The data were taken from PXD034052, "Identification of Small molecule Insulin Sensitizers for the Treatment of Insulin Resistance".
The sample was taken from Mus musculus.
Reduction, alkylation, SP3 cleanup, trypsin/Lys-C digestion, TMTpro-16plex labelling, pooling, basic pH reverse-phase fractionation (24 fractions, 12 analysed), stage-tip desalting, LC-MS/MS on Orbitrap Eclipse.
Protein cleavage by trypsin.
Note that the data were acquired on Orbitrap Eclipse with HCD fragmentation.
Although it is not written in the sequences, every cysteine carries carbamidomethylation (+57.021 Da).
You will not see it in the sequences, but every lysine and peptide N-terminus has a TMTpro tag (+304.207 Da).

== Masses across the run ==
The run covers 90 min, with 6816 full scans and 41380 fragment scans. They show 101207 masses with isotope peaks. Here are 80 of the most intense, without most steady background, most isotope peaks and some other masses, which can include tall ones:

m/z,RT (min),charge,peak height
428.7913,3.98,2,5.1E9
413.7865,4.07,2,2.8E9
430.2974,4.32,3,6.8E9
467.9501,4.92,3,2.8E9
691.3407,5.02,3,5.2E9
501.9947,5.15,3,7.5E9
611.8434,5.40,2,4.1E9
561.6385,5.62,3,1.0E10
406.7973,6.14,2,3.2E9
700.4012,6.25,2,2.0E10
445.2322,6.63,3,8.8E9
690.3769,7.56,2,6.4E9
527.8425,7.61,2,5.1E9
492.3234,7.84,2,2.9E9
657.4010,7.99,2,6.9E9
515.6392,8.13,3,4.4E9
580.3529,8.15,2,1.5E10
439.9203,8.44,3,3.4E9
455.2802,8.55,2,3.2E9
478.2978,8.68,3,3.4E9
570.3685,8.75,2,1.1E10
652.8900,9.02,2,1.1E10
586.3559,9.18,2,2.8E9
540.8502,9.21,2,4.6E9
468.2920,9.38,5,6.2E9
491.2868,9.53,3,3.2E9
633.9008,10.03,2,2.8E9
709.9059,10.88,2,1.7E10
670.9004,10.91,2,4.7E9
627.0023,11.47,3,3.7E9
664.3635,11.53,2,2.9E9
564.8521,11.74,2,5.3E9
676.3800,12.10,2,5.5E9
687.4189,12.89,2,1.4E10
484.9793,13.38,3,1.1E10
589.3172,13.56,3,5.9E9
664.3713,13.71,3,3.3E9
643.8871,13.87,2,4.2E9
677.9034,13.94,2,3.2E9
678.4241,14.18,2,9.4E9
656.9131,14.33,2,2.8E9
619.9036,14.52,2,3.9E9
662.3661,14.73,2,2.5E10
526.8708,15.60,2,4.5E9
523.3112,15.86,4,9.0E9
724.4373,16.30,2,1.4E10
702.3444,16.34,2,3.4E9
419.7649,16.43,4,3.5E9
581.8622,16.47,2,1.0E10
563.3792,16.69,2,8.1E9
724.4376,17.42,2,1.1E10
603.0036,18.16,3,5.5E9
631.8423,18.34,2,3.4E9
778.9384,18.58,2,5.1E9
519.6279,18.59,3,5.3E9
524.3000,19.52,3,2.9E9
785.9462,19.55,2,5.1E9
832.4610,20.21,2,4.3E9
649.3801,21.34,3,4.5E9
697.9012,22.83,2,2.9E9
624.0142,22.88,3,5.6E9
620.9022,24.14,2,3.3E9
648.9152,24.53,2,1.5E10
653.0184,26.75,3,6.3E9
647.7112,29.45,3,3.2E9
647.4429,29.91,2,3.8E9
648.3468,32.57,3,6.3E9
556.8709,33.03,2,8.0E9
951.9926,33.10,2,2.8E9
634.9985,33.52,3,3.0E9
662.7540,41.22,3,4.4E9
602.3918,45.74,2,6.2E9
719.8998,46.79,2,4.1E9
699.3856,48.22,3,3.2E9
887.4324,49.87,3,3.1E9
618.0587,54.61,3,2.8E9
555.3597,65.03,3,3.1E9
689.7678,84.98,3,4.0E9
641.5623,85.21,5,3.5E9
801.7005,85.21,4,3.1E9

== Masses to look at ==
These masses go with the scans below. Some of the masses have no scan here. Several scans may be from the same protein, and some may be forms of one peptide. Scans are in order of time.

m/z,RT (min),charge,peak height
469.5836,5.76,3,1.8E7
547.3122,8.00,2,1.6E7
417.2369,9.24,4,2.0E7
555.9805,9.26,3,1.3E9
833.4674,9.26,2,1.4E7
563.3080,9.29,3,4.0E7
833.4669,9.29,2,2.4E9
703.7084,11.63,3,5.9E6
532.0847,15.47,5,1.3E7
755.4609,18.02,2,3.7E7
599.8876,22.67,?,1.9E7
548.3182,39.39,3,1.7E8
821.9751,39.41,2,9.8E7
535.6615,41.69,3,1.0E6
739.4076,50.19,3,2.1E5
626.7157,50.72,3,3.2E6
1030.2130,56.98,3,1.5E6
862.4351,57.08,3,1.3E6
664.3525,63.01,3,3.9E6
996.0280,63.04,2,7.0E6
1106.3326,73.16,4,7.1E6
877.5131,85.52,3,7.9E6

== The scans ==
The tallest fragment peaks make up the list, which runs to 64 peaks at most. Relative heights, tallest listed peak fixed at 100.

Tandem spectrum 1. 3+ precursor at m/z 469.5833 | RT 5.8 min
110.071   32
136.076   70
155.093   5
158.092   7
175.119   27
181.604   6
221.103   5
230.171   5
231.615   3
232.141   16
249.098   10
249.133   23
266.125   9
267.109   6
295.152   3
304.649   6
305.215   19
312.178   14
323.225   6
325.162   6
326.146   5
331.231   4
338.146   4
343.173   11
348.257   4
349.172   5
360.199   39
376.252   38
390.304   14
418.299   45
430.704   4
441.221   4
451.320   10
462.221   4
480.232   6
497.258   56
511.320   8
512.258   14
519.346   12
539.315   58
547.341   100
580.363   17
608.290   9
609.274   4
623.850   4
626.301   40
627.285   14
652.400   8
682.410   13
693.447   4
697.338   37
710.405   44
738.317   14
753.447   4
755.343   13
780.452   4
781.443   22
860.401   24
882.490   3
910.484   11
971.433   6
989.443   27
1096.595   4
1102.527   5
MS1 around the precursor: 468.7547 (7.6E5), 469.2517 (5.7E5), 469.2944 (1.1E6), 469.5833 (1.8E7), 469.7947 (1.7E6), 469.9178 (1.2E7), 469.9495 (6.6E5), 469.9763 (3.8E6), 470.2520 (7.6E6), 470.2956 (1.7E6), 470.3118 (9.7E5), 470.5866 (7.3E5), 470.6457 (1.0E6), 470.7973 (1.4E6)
Putative IDs: {"LEYAEHQGR": "near certain"}
Peak assignments: 547.341 b2+ | 136.076 imm Y | 497.258 y4+ | 418.299 b1+ | 710.405 b3+ | 626.301 y5+ | 360.199 y3+ | 697.338 y6+ | 110.071 imm H | 175.119 y1+ | 989.443 y8+ | 860.401 y7+ | 249.133 y4++ | 781.443 b4+ | 305.215 tag ion | 232.141 y2+ | 390.304 a1+ | 682.410 a3+ | 519.346 a2+ | 910.484 b5+ | 343.173 y3-NH3+ | 249.098 internal EH-H2O | 608.290 y5-H2O+ | 266.125 internal HQ | 158.092 y1-NH3+ | 480.232 y4-NH3+ | 267.109 internal EH | 971.433 y8-H2O+ | 304.649 y5-H2O++ | 349.172 y6++ | 609.274 y5-NH3+ | 753.447 a4+ | 338.146 internal AEH | 430.704 y7++ | 882.490 a5+

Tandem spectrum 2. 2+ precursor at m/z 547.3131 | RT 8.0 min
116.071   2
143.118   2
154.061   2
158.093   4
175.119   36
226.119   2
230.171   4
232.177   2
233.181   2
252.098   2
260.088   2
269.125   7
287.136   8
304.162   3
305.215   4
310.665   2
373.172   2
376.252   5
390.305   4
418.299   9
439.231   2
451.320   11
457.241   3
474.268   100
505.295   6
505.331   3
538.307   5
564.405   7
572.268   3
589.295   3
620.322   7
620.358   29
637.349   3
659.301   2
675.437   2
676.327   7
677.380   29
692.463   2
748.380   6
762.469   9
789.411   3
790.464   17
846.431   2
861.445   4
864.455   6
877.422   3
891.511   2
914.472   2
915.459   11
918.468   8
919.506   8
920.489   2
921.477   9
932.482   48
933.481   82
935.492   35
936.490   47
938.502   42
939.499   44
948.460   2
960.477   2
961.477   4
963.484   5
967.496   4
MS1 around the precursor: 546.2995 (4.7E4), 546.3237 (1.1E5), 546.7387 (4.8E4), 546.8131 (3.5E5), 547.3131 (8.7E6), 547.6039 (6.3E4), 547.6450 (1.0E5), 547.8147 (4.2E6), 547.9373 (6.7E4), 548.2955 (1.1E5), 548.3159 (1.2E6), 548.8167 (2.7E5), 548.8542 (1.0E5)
Putative IDs: {"LSDGIER": "near certain"}
Peak assignments: 474.268 y4+ | 175.119 y1+ | 677.380 b4+ | 620.358 b3+ | 790.464 b5+ | 418.299 b1+ | 762.469 a5+ | 919.506 b6+ | 287.136 y2-NH3+ | 676.327 y6+ | 538.307 precursor-H2O++ | 158.093 y1-NH3+ | 305.215 tag ion | 390.305 a1+ | 505.331 b2+ | 457.241 y4-NH3+ | 589.295 y5+ | 304.162 y2+ | 572.268 y5-NH3+ | 659.301 y6-NH3+ | 891.511 a6+ | 260.088 internal SDG | 373.172 internal SDGI

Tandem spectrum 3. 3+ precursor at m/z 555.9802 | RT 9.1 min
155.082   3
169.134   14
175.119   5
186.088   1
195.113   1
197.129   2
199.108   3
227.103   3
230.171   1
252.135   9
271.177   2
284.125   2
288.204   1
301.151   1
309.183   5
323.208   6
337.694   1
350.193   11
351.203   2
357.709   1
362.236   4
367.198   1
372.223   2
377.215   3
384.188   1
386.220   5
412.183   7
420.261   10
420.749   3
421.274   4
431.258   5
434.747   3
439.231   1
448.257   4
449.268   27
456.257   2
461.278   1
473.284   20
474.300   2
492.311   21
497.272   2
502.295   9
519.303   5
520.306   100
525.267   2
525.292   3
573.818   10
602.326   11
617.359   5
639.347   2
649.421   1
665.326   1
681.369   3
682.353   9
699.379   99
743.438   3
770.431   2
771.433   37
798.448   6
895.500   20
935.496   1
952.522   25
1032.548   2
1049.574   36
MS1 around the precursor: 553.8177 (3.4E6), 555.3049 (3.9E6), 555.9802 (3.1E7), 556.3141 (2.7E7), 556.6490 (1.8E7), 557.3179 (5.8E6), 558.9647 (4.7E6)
Putative IDs: {"GSAPPGPVPEGQIR": "near certain"}
Peak assignments: 520.306 b3+ | 699.379 y6+ | 771.433 b6+ | 1049.574 y10+ | 449.268 b2+ | 952.522 y9+ | 492.311 a3+ | 895.500 y8+ | 473.284 y4+ | 169.134 internal PV-CO | 602.326 y5+ | 350.193 y6++ | 573.818 y11++ | 252.135 internal PPG | 682.353 y6-NH3+ | 502.295 b3-H2O+ | 412.183 internal PEGQ | 798.448 y7+ | 175.119 y1+ | 617.359 b4+ | 431.258 b2-H2O+ | 421.274 a2+ | 448.257 y8++ | 362.236 b1+ | 155.082 internal PG | 681.369 y6-H2O+ | 227.103 internal PE | 199.108 internal PE-CO | 525.292 y10++ | 743.438 a6+ | 271.177 y2-NH3+ | 351.203 internal PGPV | 525.267 internal PEGQI | 197.129 internal PV | 1032.548 y10-NH3+ | 456.257 y4-NH3+ | 284.125 internal PEG | 195.113 internal PP | 935.496 y9-NH3+ | 186.088 internal GQ | 288.204 y2+

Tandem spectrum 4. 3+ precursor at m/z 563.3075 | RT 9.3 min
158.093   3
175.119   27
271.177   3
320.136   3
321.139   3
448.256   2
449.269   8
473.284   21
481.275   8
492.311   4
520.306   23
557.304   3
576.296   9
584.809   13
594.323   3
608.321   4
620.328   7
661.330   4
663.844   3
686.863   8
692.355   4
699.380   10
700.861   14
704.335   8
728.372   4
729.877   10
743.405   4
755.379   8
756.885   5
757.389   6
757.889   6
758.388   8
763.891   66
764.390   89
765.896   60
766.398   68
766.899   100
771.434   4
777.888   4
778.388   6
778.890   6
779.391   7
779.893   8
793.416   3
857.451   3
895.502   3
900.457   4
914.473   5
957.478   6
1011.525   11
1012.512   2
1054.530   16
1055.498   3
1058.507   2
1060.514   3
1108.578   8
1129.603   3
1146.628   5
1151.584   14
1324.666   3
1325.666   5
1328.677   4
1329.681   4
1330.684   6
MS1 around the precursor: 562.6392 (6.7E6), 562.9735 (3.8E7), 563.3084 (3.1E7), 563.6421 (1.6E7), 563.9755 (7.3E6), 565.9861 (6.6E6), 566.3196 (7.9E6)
Putative IDs: not identified

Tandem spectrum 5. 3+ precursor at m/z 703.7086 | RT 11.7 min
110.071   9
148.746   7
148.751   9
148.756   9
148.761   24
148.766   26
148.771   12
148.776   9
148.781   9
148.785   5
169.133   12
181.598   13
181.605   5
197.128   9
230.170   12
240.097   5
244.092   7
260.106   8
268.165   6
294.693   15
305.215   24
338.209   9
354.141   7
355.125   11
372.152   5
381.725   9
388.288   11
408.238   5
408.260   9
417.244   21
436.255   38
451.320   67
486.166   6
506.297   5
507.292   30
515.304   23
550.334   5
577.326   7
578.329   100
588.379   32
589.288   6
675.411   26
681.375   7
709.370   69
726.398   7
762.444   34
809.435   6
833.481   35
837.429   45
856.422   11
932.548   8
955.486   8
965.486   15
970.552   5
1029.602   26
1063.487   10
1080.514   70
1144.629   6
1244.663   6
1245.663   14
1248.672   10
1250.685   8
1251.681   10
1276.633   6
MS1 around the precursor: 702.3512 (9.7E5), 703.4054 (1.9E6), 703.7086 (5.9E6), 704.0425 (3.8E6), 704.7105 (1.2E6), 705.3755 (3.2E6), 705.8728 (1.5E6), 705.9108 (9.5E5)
Putative IDs: {"MAAMQQDPVASSHK": "near certain"}
Peak assignments: 578.329 b3+ | 1080.514 b7+ | 709.370 b4+ | 451.320 y1+ | 837.429 b5+ | 436.255 b1+ | 833.481 y5+ | 762.444 y4+ | 588.379 y2+ | 507.292 b2+ | 675.411 y3+ | 1029.602 y7+ | 305.215 tag ion | 515.304 y7++ | 417.244 y5++ | 294.693 y2++ | 965.486 b6+ | 169.133 internal PV-CO | 1063.487 b7-NH3+ | 381.725 y4++ | 197.128 internal PV | 338.209 y3++ | 110.071 imm H | 408.260 a1+ | 932.548 y6+ | 260.106 internal MQ | 681.375 a4+ | 244.092 internal QD | 809.435 a5+ | 1144.629 y8+ | 268.165 internal PVA | 1276.633 b9+ | 506.297 y7-H2O++ | 372.152 internal QQD | 408.238 y5-H2O++ | 550.334 a3+

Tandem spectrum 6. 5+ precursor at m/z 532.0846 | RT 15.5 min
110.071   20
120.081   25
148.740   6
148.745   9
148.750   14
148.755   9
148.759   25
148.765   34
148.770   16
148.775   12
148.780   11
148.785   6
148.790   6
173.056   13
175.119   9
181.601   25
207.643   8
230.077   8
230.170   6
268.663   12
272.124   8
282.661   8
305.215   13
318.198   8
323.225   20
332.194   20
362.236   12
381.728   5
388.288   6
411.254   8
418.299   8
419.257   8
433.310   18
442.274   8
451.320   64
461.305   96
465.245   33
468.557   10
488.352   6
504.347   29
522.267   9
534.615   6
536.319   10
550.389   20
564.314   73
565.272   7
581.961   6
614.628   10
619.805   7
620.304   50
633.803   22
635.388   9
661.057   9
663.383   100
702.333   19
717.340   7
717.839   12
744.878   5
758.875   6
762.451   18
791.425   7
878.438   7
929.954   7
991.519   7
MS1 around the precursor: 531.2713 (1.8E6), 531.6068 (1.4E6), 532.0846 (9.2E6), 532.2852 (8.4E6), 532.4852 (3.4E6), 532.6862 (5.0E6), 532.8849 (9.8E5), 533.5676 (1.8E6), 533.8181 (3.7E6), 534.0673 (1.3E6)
Putative IDs: {"CGLNEHNHHLINDFTVK": "near certain"}
Peak assignments: 451.320 y1+ | 620.304 b13+++ | 465.245 b1+ | 120.081 imm F | 633.803 b8++ | 110.071 imm H | 550.389 y2+ | 702.333 b9++ | 433.310 y1-H2O+ | 305.215 tag ion | 468.557 b9+++ | 522.267 b2+ | 565.272 b7++ | 878.438 b5+ | 929.954 b13++ | 581.961 b12+++ | 758.875 b10++

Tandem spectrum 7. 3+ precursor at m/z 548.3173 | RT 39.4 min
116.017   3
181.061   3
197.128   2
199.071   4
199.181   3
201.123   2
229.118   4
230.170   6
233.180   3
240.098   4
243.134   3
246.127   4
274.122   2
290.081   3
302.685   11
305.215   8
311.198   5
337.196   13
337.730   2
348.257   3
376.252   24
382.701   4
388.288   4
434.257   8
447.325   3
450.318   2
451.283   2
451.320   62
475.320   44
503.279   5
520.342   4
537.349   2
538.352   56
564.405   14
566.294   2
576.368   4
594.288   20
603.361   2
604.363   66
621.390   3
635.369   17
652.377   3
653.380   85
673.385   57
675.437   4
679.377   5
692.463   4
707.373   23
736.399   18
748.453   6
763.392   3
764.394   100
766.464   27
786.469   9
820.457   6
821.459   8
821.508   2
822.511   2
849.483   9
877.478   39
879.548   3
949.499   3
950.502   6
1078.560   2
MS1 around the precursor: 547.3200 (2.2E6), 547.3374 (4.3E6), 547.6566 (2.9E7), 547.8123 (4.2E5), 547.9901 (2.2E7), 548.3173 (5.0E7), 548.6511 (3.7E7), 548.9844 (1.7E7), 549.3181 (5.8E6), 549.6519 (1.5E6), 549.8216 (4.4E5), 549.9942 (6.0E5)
Putative IDs: {"AVECLLDSK": "near certain"}
Peak assignments: 764.394 b4+ | 653.380 y3+ | 604.363 b3+ | 451.320 y1+ | 538.352 y2+ | 475.320 b2+ | 877.478 b5+ | 766.464 y4+ | 376.252 b1+ | 736.399 a4+ | 635.369 y3-H2O+ | 849.483 a5+ | 305.215 tag ion | 748.453 y4-H2O+ | 246.127 internal CL-CO | 576.368 a3+ | 229.118 internal VE | 520.342 y2-H2O+ | 290.081 internal EC | 447.325 a2+ | 348.257 a1+ | 879.548 y5+ | 201.123 internal VE-CO | 274.122 internal CL

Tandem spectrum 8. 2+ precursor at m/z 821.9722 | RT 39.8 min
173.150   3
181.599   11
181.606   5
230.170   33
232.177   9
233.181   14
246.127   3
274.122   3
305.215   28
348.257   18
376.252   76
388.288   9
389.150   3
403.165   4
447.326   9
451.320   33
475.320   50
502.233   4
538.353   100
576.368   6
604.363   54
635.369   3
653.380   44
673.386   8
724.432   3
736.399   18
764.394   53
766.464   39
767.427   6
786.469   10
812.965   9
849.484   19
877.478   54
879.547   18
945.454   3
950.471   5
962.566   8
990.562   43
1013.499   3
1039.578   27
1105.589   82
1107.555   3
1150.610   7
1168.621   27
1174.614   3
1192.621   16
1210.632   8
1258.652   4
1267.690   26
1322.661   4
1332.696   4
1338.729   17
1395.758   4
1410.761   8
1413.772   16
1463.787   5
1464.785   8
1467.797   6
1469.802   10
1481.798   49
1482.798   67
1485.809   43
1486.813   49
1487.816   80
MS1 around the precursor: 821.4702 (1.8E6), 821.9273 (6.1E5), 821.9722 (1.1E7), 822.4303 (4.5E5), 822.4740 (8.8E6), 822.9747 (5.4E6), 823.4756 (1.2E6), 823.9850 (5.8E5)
Same neutral mass as scan 7, at another charge and at about the same time. Shared peaks include scan 7's b3+, b4+, b5+, y1+, y2+, y3+, y4+ and y5+.
Putative IDs: {"AVECLLDSK": "near certain"}
Peak assignments: 538.353 y2+ | 1105.589 b7+ | 376.252 b1+ | 604.363 b3+ | 877.478 b5+ | 764.394 b4+ | 475.320 b2+ | 653.380 y3+ | 990.562 b6+ | 766.464 y4+ | 451.320 y1+ | 305.215 tag ion | 1168.621 y7+ | 1039.578 y6+ | 1267.690 y8+ | 849.484 a5+ | 736.399 a4+ | 879.547 y5+ | 348.257 a1+ | 1192.621 b8+ | 447.326 a2+ | 812.965 precursor-H2O++ | 962.566 a6+ | 1150.610 y7-H2O+ | 576.368 a3+ | 403.165 internal ECL | 502.233 internal VECL | 635.369 y3-H2O+ | 246.127 internal CL-CO | 1174.614 b8-H2O+ | 274.122 internal CL | 389.150 internal VEC

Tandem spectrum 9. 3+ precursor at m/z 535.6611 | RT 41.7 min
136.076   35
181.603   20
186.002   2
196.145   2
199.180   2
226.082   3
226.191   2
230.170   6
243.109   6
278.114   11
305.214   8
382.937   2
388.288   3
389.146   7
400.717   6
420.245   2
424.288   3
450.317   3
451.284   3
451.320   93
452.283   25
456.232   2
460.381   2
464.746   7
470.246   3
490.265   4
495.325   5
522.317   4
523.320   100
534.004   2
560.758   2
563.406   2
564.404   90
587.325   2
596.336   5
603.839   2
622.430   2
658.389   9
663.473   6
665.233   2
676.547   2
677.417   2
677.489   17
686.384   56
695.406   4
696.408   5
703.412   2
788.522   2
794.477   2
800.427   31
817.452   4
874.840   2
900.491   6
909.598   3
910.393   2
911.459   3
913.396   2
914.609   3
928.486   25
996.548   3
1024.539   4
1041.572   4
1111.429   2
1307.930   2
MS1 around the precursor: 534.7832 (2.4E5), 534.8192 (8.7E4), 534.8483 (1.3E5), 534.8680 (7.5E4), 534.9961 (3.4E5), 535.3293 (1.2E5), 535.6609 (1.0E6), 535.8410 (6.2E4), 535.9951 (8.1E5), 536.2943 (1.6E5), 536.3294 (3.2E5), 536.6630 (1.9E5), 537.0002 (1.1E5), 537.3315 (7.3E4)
Putative IDs: {"FAYNQLIK": "near certain"}
Peak assignments: 523.320 b2+ | 451.320 y1+ | 564.404 y2+ | 686.384 b3+ | 136.076 imm Y | 800.427 b4+ | 452.283 b1+ | 928.486 b5+ | 677.489 y3+ | 278.114 internal YN | 658.389 a3+ | 305.214 tag ion | 900.491 a5+ | 243.109 internal NQ | 495.325 a2+ | 1041.572 b6+ | 1024.539 b6-NH3+ | 424.288 a1+ | 911.459 b5-NH3+ | 788.522 y4-NH3+

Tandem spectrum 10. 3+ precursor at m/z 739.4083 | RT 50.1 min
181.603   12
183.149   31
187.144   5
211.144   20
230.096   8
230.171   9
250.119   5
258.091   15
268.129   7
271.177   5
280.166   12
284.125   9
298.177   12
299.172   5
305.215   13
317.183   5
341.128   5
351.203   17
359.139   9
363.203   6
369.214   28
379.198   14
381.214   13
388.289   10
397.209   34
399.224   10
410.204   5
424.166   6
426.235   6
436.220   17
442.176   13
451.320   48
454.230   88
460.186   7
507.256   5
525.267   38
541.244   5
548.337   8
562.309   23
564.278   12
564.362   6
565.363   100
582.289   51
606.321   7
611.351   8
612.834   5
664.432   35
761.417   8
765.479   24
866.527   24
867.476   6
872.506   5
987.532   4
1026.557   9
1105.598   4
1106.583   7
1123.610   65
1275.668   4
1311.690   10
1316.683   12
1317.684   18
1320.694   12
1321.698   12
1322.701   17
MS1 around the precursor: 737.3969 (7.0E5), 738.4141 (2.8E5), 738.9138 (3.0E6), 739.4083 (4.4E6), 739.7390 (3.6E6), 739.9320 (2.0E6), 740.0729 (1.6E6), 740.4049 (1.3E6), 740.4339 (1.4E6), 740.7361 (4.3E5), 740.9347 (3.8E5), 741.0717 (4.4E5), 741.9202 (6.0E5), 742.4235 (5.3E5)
Putative IDs: unknown

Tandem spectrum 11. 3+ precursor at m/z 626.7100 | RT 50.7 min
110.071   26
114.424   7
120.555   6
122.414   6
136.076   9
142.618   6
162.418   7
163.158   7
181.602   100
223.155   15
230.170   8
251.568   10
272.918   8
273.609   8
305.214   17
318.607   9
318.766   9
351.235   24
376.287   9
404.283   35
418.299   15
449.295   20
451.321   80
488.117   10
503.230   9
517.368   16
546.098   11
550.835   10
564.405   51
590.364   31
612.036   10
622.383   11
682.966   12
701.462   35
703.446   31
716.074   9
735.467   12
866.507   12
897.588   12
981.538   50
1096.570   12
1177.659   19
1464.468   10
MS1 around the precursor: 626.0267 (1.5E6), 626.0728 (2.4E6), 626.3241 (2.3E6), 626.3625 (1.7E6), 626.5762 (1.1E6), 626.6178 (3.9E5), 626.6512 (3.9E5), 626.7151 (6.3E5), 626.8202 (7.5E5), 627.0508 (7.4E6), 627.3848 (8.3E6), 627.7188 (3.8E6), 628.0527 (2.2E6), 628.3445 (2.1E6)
Putative IDs: {"VWIYDPVHIK": "near certain"}
Peak assignments: 451.321 y1+ | 564.405 y2+ | 981.538 b5+ | 701.462 y3+ | 404.283 b1+ | 703.446 b3+ | 590.364 b2+ | 110.071 imm H | 351.235 y3++ | 449.295 y5++ | 1177.659 b7+ | 305.214 tag ion | 897.588 y5+ | 866.507 b4+ | 136.076 imm Y | 376.287 a1+

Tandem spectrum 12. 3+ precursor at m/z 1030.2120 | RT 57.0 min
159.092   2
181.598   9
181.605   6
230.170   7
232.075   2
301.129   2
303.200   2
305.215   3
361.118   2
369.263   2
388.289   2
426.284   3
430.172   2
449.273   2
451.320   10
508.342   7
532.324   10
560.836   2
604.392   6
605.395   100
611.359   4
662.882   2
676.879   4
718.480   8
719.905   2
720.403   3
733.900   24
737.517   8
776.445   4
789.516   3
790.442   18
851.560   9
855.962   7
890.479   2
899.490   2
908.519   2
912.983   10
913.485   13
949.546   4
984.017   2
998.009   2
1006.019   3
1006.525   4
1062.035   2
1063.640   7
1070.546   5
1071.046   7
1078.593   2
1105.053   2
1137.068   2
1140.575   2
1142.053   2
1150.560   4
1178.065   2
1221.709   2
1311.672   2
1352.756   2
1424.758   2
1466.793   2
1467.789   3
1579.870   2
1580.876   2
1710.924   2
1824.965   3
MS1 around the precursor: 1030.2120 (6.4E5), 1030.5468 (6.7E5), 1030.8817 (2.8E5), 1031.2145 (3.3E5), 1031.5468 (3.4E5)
Putative IDs: {"KNPDGTMNLMNWECAIPGK": "near certain"}
Peak assignments: 605.395 y3+ | 733.900 b8++ | 790.442 b9++ | 913.485 b11++ isotope | 451.320 y1+ | 912.983 b11++ | 532.324 b4++ | 851.560 b2+ | 737.517 b1+ | 718.480 y4+ | 1071.046 b13++ isotope | 508.342 y2+ | 855.962 b10++ | 1063.640 b4+ | 1070.546 b13++ | 676.879 b7++ | 1006.525 b12++ isotope | 949.546 y6+ | 611.359 b6++ | 1150.560 b14++ | 1824.965 b11+ | 305.215 tag ion | 1467.789 b8+ isotope | 426.284 b2++ | 1006.019 b12++ | 789.516 y5+ | 1221.709 b6+ | 1062.035 b13-NH3++ | 1710.924 b10+ | 361.118 internal ECA | 1466.793 b8+ | 301.129 internal NW | 1078.593 y7+ | 1580.876 b9+ isotope | 1142.053 b14-NH3++ | 560.836 b5++ | 369.263 b1++ | 1352.756 b7+ | 303.200 y3++ | 430.172 internal NWE | 159.092 imm W | 232.075 internal CA | 1579.870 b9+

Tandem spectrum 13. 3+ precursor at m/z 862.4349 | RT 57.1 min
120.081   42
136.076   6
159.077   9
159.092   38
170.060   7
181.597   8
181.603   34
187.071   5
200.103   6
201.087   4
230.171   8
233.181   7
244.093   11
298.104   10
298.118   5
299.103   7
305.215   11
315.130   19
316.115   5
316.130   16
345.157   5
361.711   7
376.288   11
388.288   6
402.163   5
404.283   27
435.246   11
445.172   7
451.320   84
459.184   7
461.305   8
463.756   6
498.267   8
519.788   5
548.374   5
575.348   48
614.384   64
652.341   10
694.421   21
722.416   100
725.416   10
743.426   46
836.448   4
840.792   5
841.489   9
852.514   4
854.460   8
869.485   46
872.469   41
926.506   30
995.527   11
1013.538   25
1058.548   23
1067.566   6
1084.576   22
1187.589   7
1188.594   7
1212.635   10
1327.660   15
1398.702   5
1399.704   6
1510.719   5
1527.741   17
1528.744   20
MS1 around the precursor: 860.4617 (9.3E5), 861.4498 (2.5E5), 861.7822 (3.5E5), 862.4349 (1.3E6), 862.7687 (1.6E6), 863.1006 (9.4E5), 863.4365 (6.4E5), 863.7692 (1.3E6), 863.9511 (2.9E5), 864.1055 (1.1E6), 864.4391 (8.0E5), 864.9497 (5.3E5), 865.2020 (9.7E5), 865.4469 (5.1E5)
Putative IDs: {"VGNFFGSAQDAEWEEYK": "near certain"}
Peak assignments: 722.416 b4+ | 451.320 y1+ | 614.384 y2+ | 575.348 b3+ | 743.426 y3+ | 869.485 b5+ | 120.081 imm F | 872.469 y4+ | 159.092 imm W | 926.506 b6+ | 404.283 b1+ | 1013.538 b7+ | 1058.548 y5+ | 1084.576 b8+ | 694.421 a4+ | 1528.744 b12+ isotope | 315.130 internal AQD | 1527.741 b12+ | 316.130 internal EW | 1327.660 b10+ | 376.288 a1+ | 995.527 b7-H2O+ | 305.215 tag ion | 244.093 internal QD | 1212.635 b9+ | 725.416 y3-H2O+ | 298.104 internal DAE-H2O | 159.077 internal SA | 841.489 a5+ | 854.460 y4-H2O+ | 461.305 b2+ | 1188.594 y6+ isotope | 1187.589 y6+ | 445.172 internal EWE | 136.076 imm Y | 200.103 internal AQ | 1399.704 b11+ isotope | 298.118 internal EW-H2O | 1398.702 b11+ | 316.115 internal DAE | 402.163 internal SAQD | 1510.719 b12-NH3+ | 187.071 internal DA | 201.087 internal AE

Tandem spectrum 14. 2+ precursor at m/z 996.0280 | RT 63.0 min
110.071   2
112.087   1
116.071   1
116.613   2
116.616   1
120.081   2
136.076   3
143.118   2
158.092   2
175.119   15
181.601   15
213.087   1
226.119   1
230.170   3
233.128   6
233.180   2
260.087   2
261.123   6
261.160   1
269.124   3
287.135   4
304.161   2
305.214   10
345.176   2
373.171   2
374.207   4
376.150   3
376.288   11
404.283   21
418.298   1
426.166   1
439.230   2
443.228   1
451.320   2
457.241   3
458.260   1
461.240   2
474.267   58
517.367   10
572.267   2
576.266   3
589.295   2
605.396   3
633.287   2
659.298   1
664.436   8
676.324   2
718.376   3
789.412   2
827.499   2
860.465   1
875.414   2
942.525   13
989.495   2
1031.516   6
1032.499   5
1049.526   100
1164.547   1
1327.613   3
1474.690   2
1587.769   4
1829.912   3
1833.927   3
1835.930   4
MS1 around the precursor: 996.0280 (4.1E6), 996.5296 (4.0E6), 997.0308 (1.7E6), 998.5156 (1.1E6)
Compared with scan 2, the neutral mass is about 897.43 Da heavier. Recurring here: scan 2's y1+, y2+, y4+, y5+ and y6+.
Putative IDs: {"VLFYDPYLSDGIER": "near certain"}
Peak assignments: 1049.526 y9+ | 474.267 y4+ | 404.283 b1+ | 175.119 y1+ | 942.525 b5+ | 376.288 a1+ | 517.367 b2+ | 305.214 tag ion | 664.436 b3+ | 261.123 internal PY | 1031.516 y9-H2O+ | 233.128 internal PY-CO | 1032.499 y9-NH3+ | 287.135 y2-NH3+ | 374.207 internal PYL | 1587.769 y13+ | 1327.613 y11+ | 136.076 imm Y | 576.266 internal PYLSD | 457.241 y4-NH3+ | 376.150 internal YDP | 676.324 y6+ | 1474.690 y12+ | 260.087 internal SDG | 633.287 internal PYLSDG | 120.081 imm F | 789.412 y7+ | 589.295 y5+ | 304.161 y2+ | 158.092 y1-NH3+ | 461.240 internal PYLS | 827.499 b4+ | 373.171 internal LSDG | 572.267 y5-NH3+ | 426.166 internal FYD | 659.298 y6-NH3+ | 213.087 internal DP | 1164.547 y10+ | 261.160 internal LF | 112.087 imm R-NH3

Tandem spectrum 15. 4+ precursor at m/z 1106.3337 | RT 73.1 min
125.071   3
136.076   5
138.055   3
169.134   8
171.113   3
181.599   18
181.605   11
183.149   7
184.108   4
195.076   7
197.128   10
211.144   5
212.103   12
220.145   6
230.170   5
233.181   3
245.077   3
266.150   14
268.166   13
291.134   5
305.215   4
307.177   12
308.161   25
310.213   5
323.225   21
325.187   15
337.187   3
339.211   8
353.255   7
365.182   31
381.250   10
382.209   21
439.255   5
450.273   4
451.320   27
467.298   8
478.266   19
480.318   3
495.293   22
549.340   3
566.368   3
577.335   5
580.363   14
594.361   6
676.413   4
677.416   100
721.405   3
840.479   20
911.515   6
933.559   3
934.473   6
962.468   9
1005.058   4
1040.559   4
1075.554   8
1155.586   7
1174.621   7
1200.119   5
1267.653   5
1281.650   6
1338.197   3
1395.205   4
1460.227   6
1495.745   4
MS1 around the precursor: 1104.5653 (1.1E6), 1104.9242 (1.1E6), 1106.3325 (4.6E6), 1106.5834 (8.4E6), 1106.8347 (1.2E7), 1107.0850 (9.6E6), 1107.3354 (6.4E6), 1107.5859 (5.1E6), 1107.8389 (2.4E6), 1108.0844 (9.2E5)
Putative IDs: {"NPLGLVPVLENSQGHLVTESVITCEYLDEAYPEK": "toss-up"}
Peak assignments: 677.416 y3+ | 451.320 y1+ | 840.479 y4+ | 580.363 y2+ | 268.166 internal PLG | 381.250 internal PLGL | 339.211 y3++ | 1155.586 y7+ | 911.515 y5+ | 136.076 imm Y | 439.255 internal PVLE | 310.213 internal LVP | 1040.559 y6+ | 305.215 tag ion | 480.318 internal PLGLV

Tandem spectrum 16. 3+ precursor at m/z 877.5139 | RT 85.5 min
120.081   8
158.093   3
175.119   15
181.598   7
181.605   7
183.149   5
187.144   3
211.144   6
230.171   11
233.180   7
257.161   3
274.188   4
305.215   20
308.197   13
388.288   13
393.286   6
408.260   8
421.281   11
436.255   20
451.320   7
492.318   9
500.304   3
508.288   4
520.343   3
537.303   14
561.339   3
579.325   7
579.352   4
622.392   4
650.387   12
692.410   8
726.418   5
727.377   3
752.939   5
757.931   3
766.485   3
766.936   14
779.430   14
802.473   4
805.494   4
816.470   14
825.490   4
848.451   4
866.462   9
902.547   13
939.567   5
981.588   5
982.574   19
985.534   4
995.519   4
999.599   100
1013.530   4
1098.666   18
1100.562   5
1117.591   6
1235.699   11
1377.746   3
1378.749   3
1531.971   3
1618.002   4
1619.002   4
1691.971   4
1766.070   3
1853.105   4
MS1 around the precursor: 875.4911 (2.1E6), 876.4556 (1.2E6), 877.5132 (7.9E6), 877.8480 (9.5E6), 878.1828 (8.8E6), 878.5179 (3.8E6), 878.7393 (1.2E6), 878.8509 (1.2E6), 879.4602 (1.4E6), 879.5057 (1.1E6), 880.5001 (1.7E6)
Putative IDs: {"MTLESFSKVPPLIASFVR": "near certain"}
Peak assignments: 999.599 y9+ | 305.215 tag ion | 436.255 b1+ | 982.574 y9-NH3+ | 1098.666 y10+ | 175.119 y1+ | 766.936 b8++ | 537.303 b2+ | 816.470 b9++ | 779.430 b4+ | 902.547 y8+ | 308.197 internal PPL | 650.387 b3+ | 421.281 internal PPLI | 866.462 b5+ | 492.318 internal PPLIA | 692.410 y6+ | 120.081 imm F | 408.260 a1+ | 579.325 y5+ | 211.144 internal PL | 183.149 internal PL-CO | 1100.562 b7+ | 981.588 y9-H2O+ | 1619.002 y12+ isotope | 805.494 y7+ | 622.392 a3+ | 985.534 a6+ | 995.519 b6-H2O+ | 508.288 y4+ | 579.352 internal PPLIAS | 274.188 y2+ | 1013.530 b6+ | 1618.002 y12+ | 848.451 b5-H2O+ | 757.931 b8-H2O++ | 520.343 internal SK | 257.161 y2-NH3+ | 500.304 y9++ | 158.093 y1-NH3+

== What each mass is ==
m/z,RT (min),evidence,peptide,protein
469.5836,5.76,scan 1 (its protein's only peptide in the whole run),LEYAEHQGR,Bmal1 (rests on one peptide)
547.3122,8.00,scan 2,LSDGIER,Ctbp1
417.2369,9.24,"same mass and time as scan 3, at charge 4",GSAPPGPVPEGQIR,Gsto1
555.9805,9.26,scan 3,GSAPPGPVPEGQIR,Gsto1
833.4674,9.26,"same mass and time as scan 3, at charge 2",GSAPPGPVPEGQIR,Gsto1
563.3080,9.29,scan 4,not assigned,-
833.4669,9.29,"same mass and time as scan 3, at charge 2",GSAPPGPVPEGQIR,Gsto1
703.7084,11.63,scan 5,MAAMQQDPVASSHK,Gsto1
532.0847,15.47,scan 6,CGLNEHNHHLINDFTVK,Ctbp1
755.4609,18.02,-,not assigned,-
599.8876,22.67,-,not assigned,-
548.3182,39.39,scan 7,AVECLLDSK,Sec62
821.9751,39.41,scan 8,AVECLLDSK,Sec62
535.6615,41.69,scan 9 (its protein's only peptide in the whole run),FAYNQLIK,Col6a2 (rests on one peptide)
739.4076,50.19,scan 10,not assigned,-
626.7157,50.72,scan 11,VWIYDPVHIK,Sec62
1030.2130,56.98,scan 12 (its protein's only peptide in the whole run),KNPDGTMNLMNWECAIPGK,Ube2i (rests on one peptide)
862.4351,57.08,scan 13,VGNFFGSAQDAEWEEYK,Cwf19l1
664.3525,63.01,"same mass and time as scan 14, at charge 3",VLFYDPYLSDGIER,Ctbp1
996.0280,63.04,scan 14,VLFYDPYLSDGIER,Ctbp1
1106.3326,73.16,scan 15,NPLGLVPVLENSQGHLVTESVITCEYLDEAYPEK (uncertain),"Gsto1, if the peptide is right"
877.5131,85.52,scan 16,MTLESFSKVPPLIASFVR,Gsto1

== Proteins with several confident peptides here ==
- Scans 2, 6 and 14: 3 peptides of C-terminal-binding protein 1 (Ctbp1, O88712). These scans cover residues 200-213 and 237-253 of its 441 residues.
- Scans 3, 5 and 16: 3 peptides of Glutathione S-transferase omega-1 (Gsto1, O09131). These scans cover residues 12-25, 115-132 and 202-215 of its 240 residues. Scan 15 may belong here too.
- Scans 7, 8 and 11: 2 peptides of Translocation protein SEC62 (Sec62, Q8BU14). These scans cover residues 52-60 and 186-195 of its 398 residues.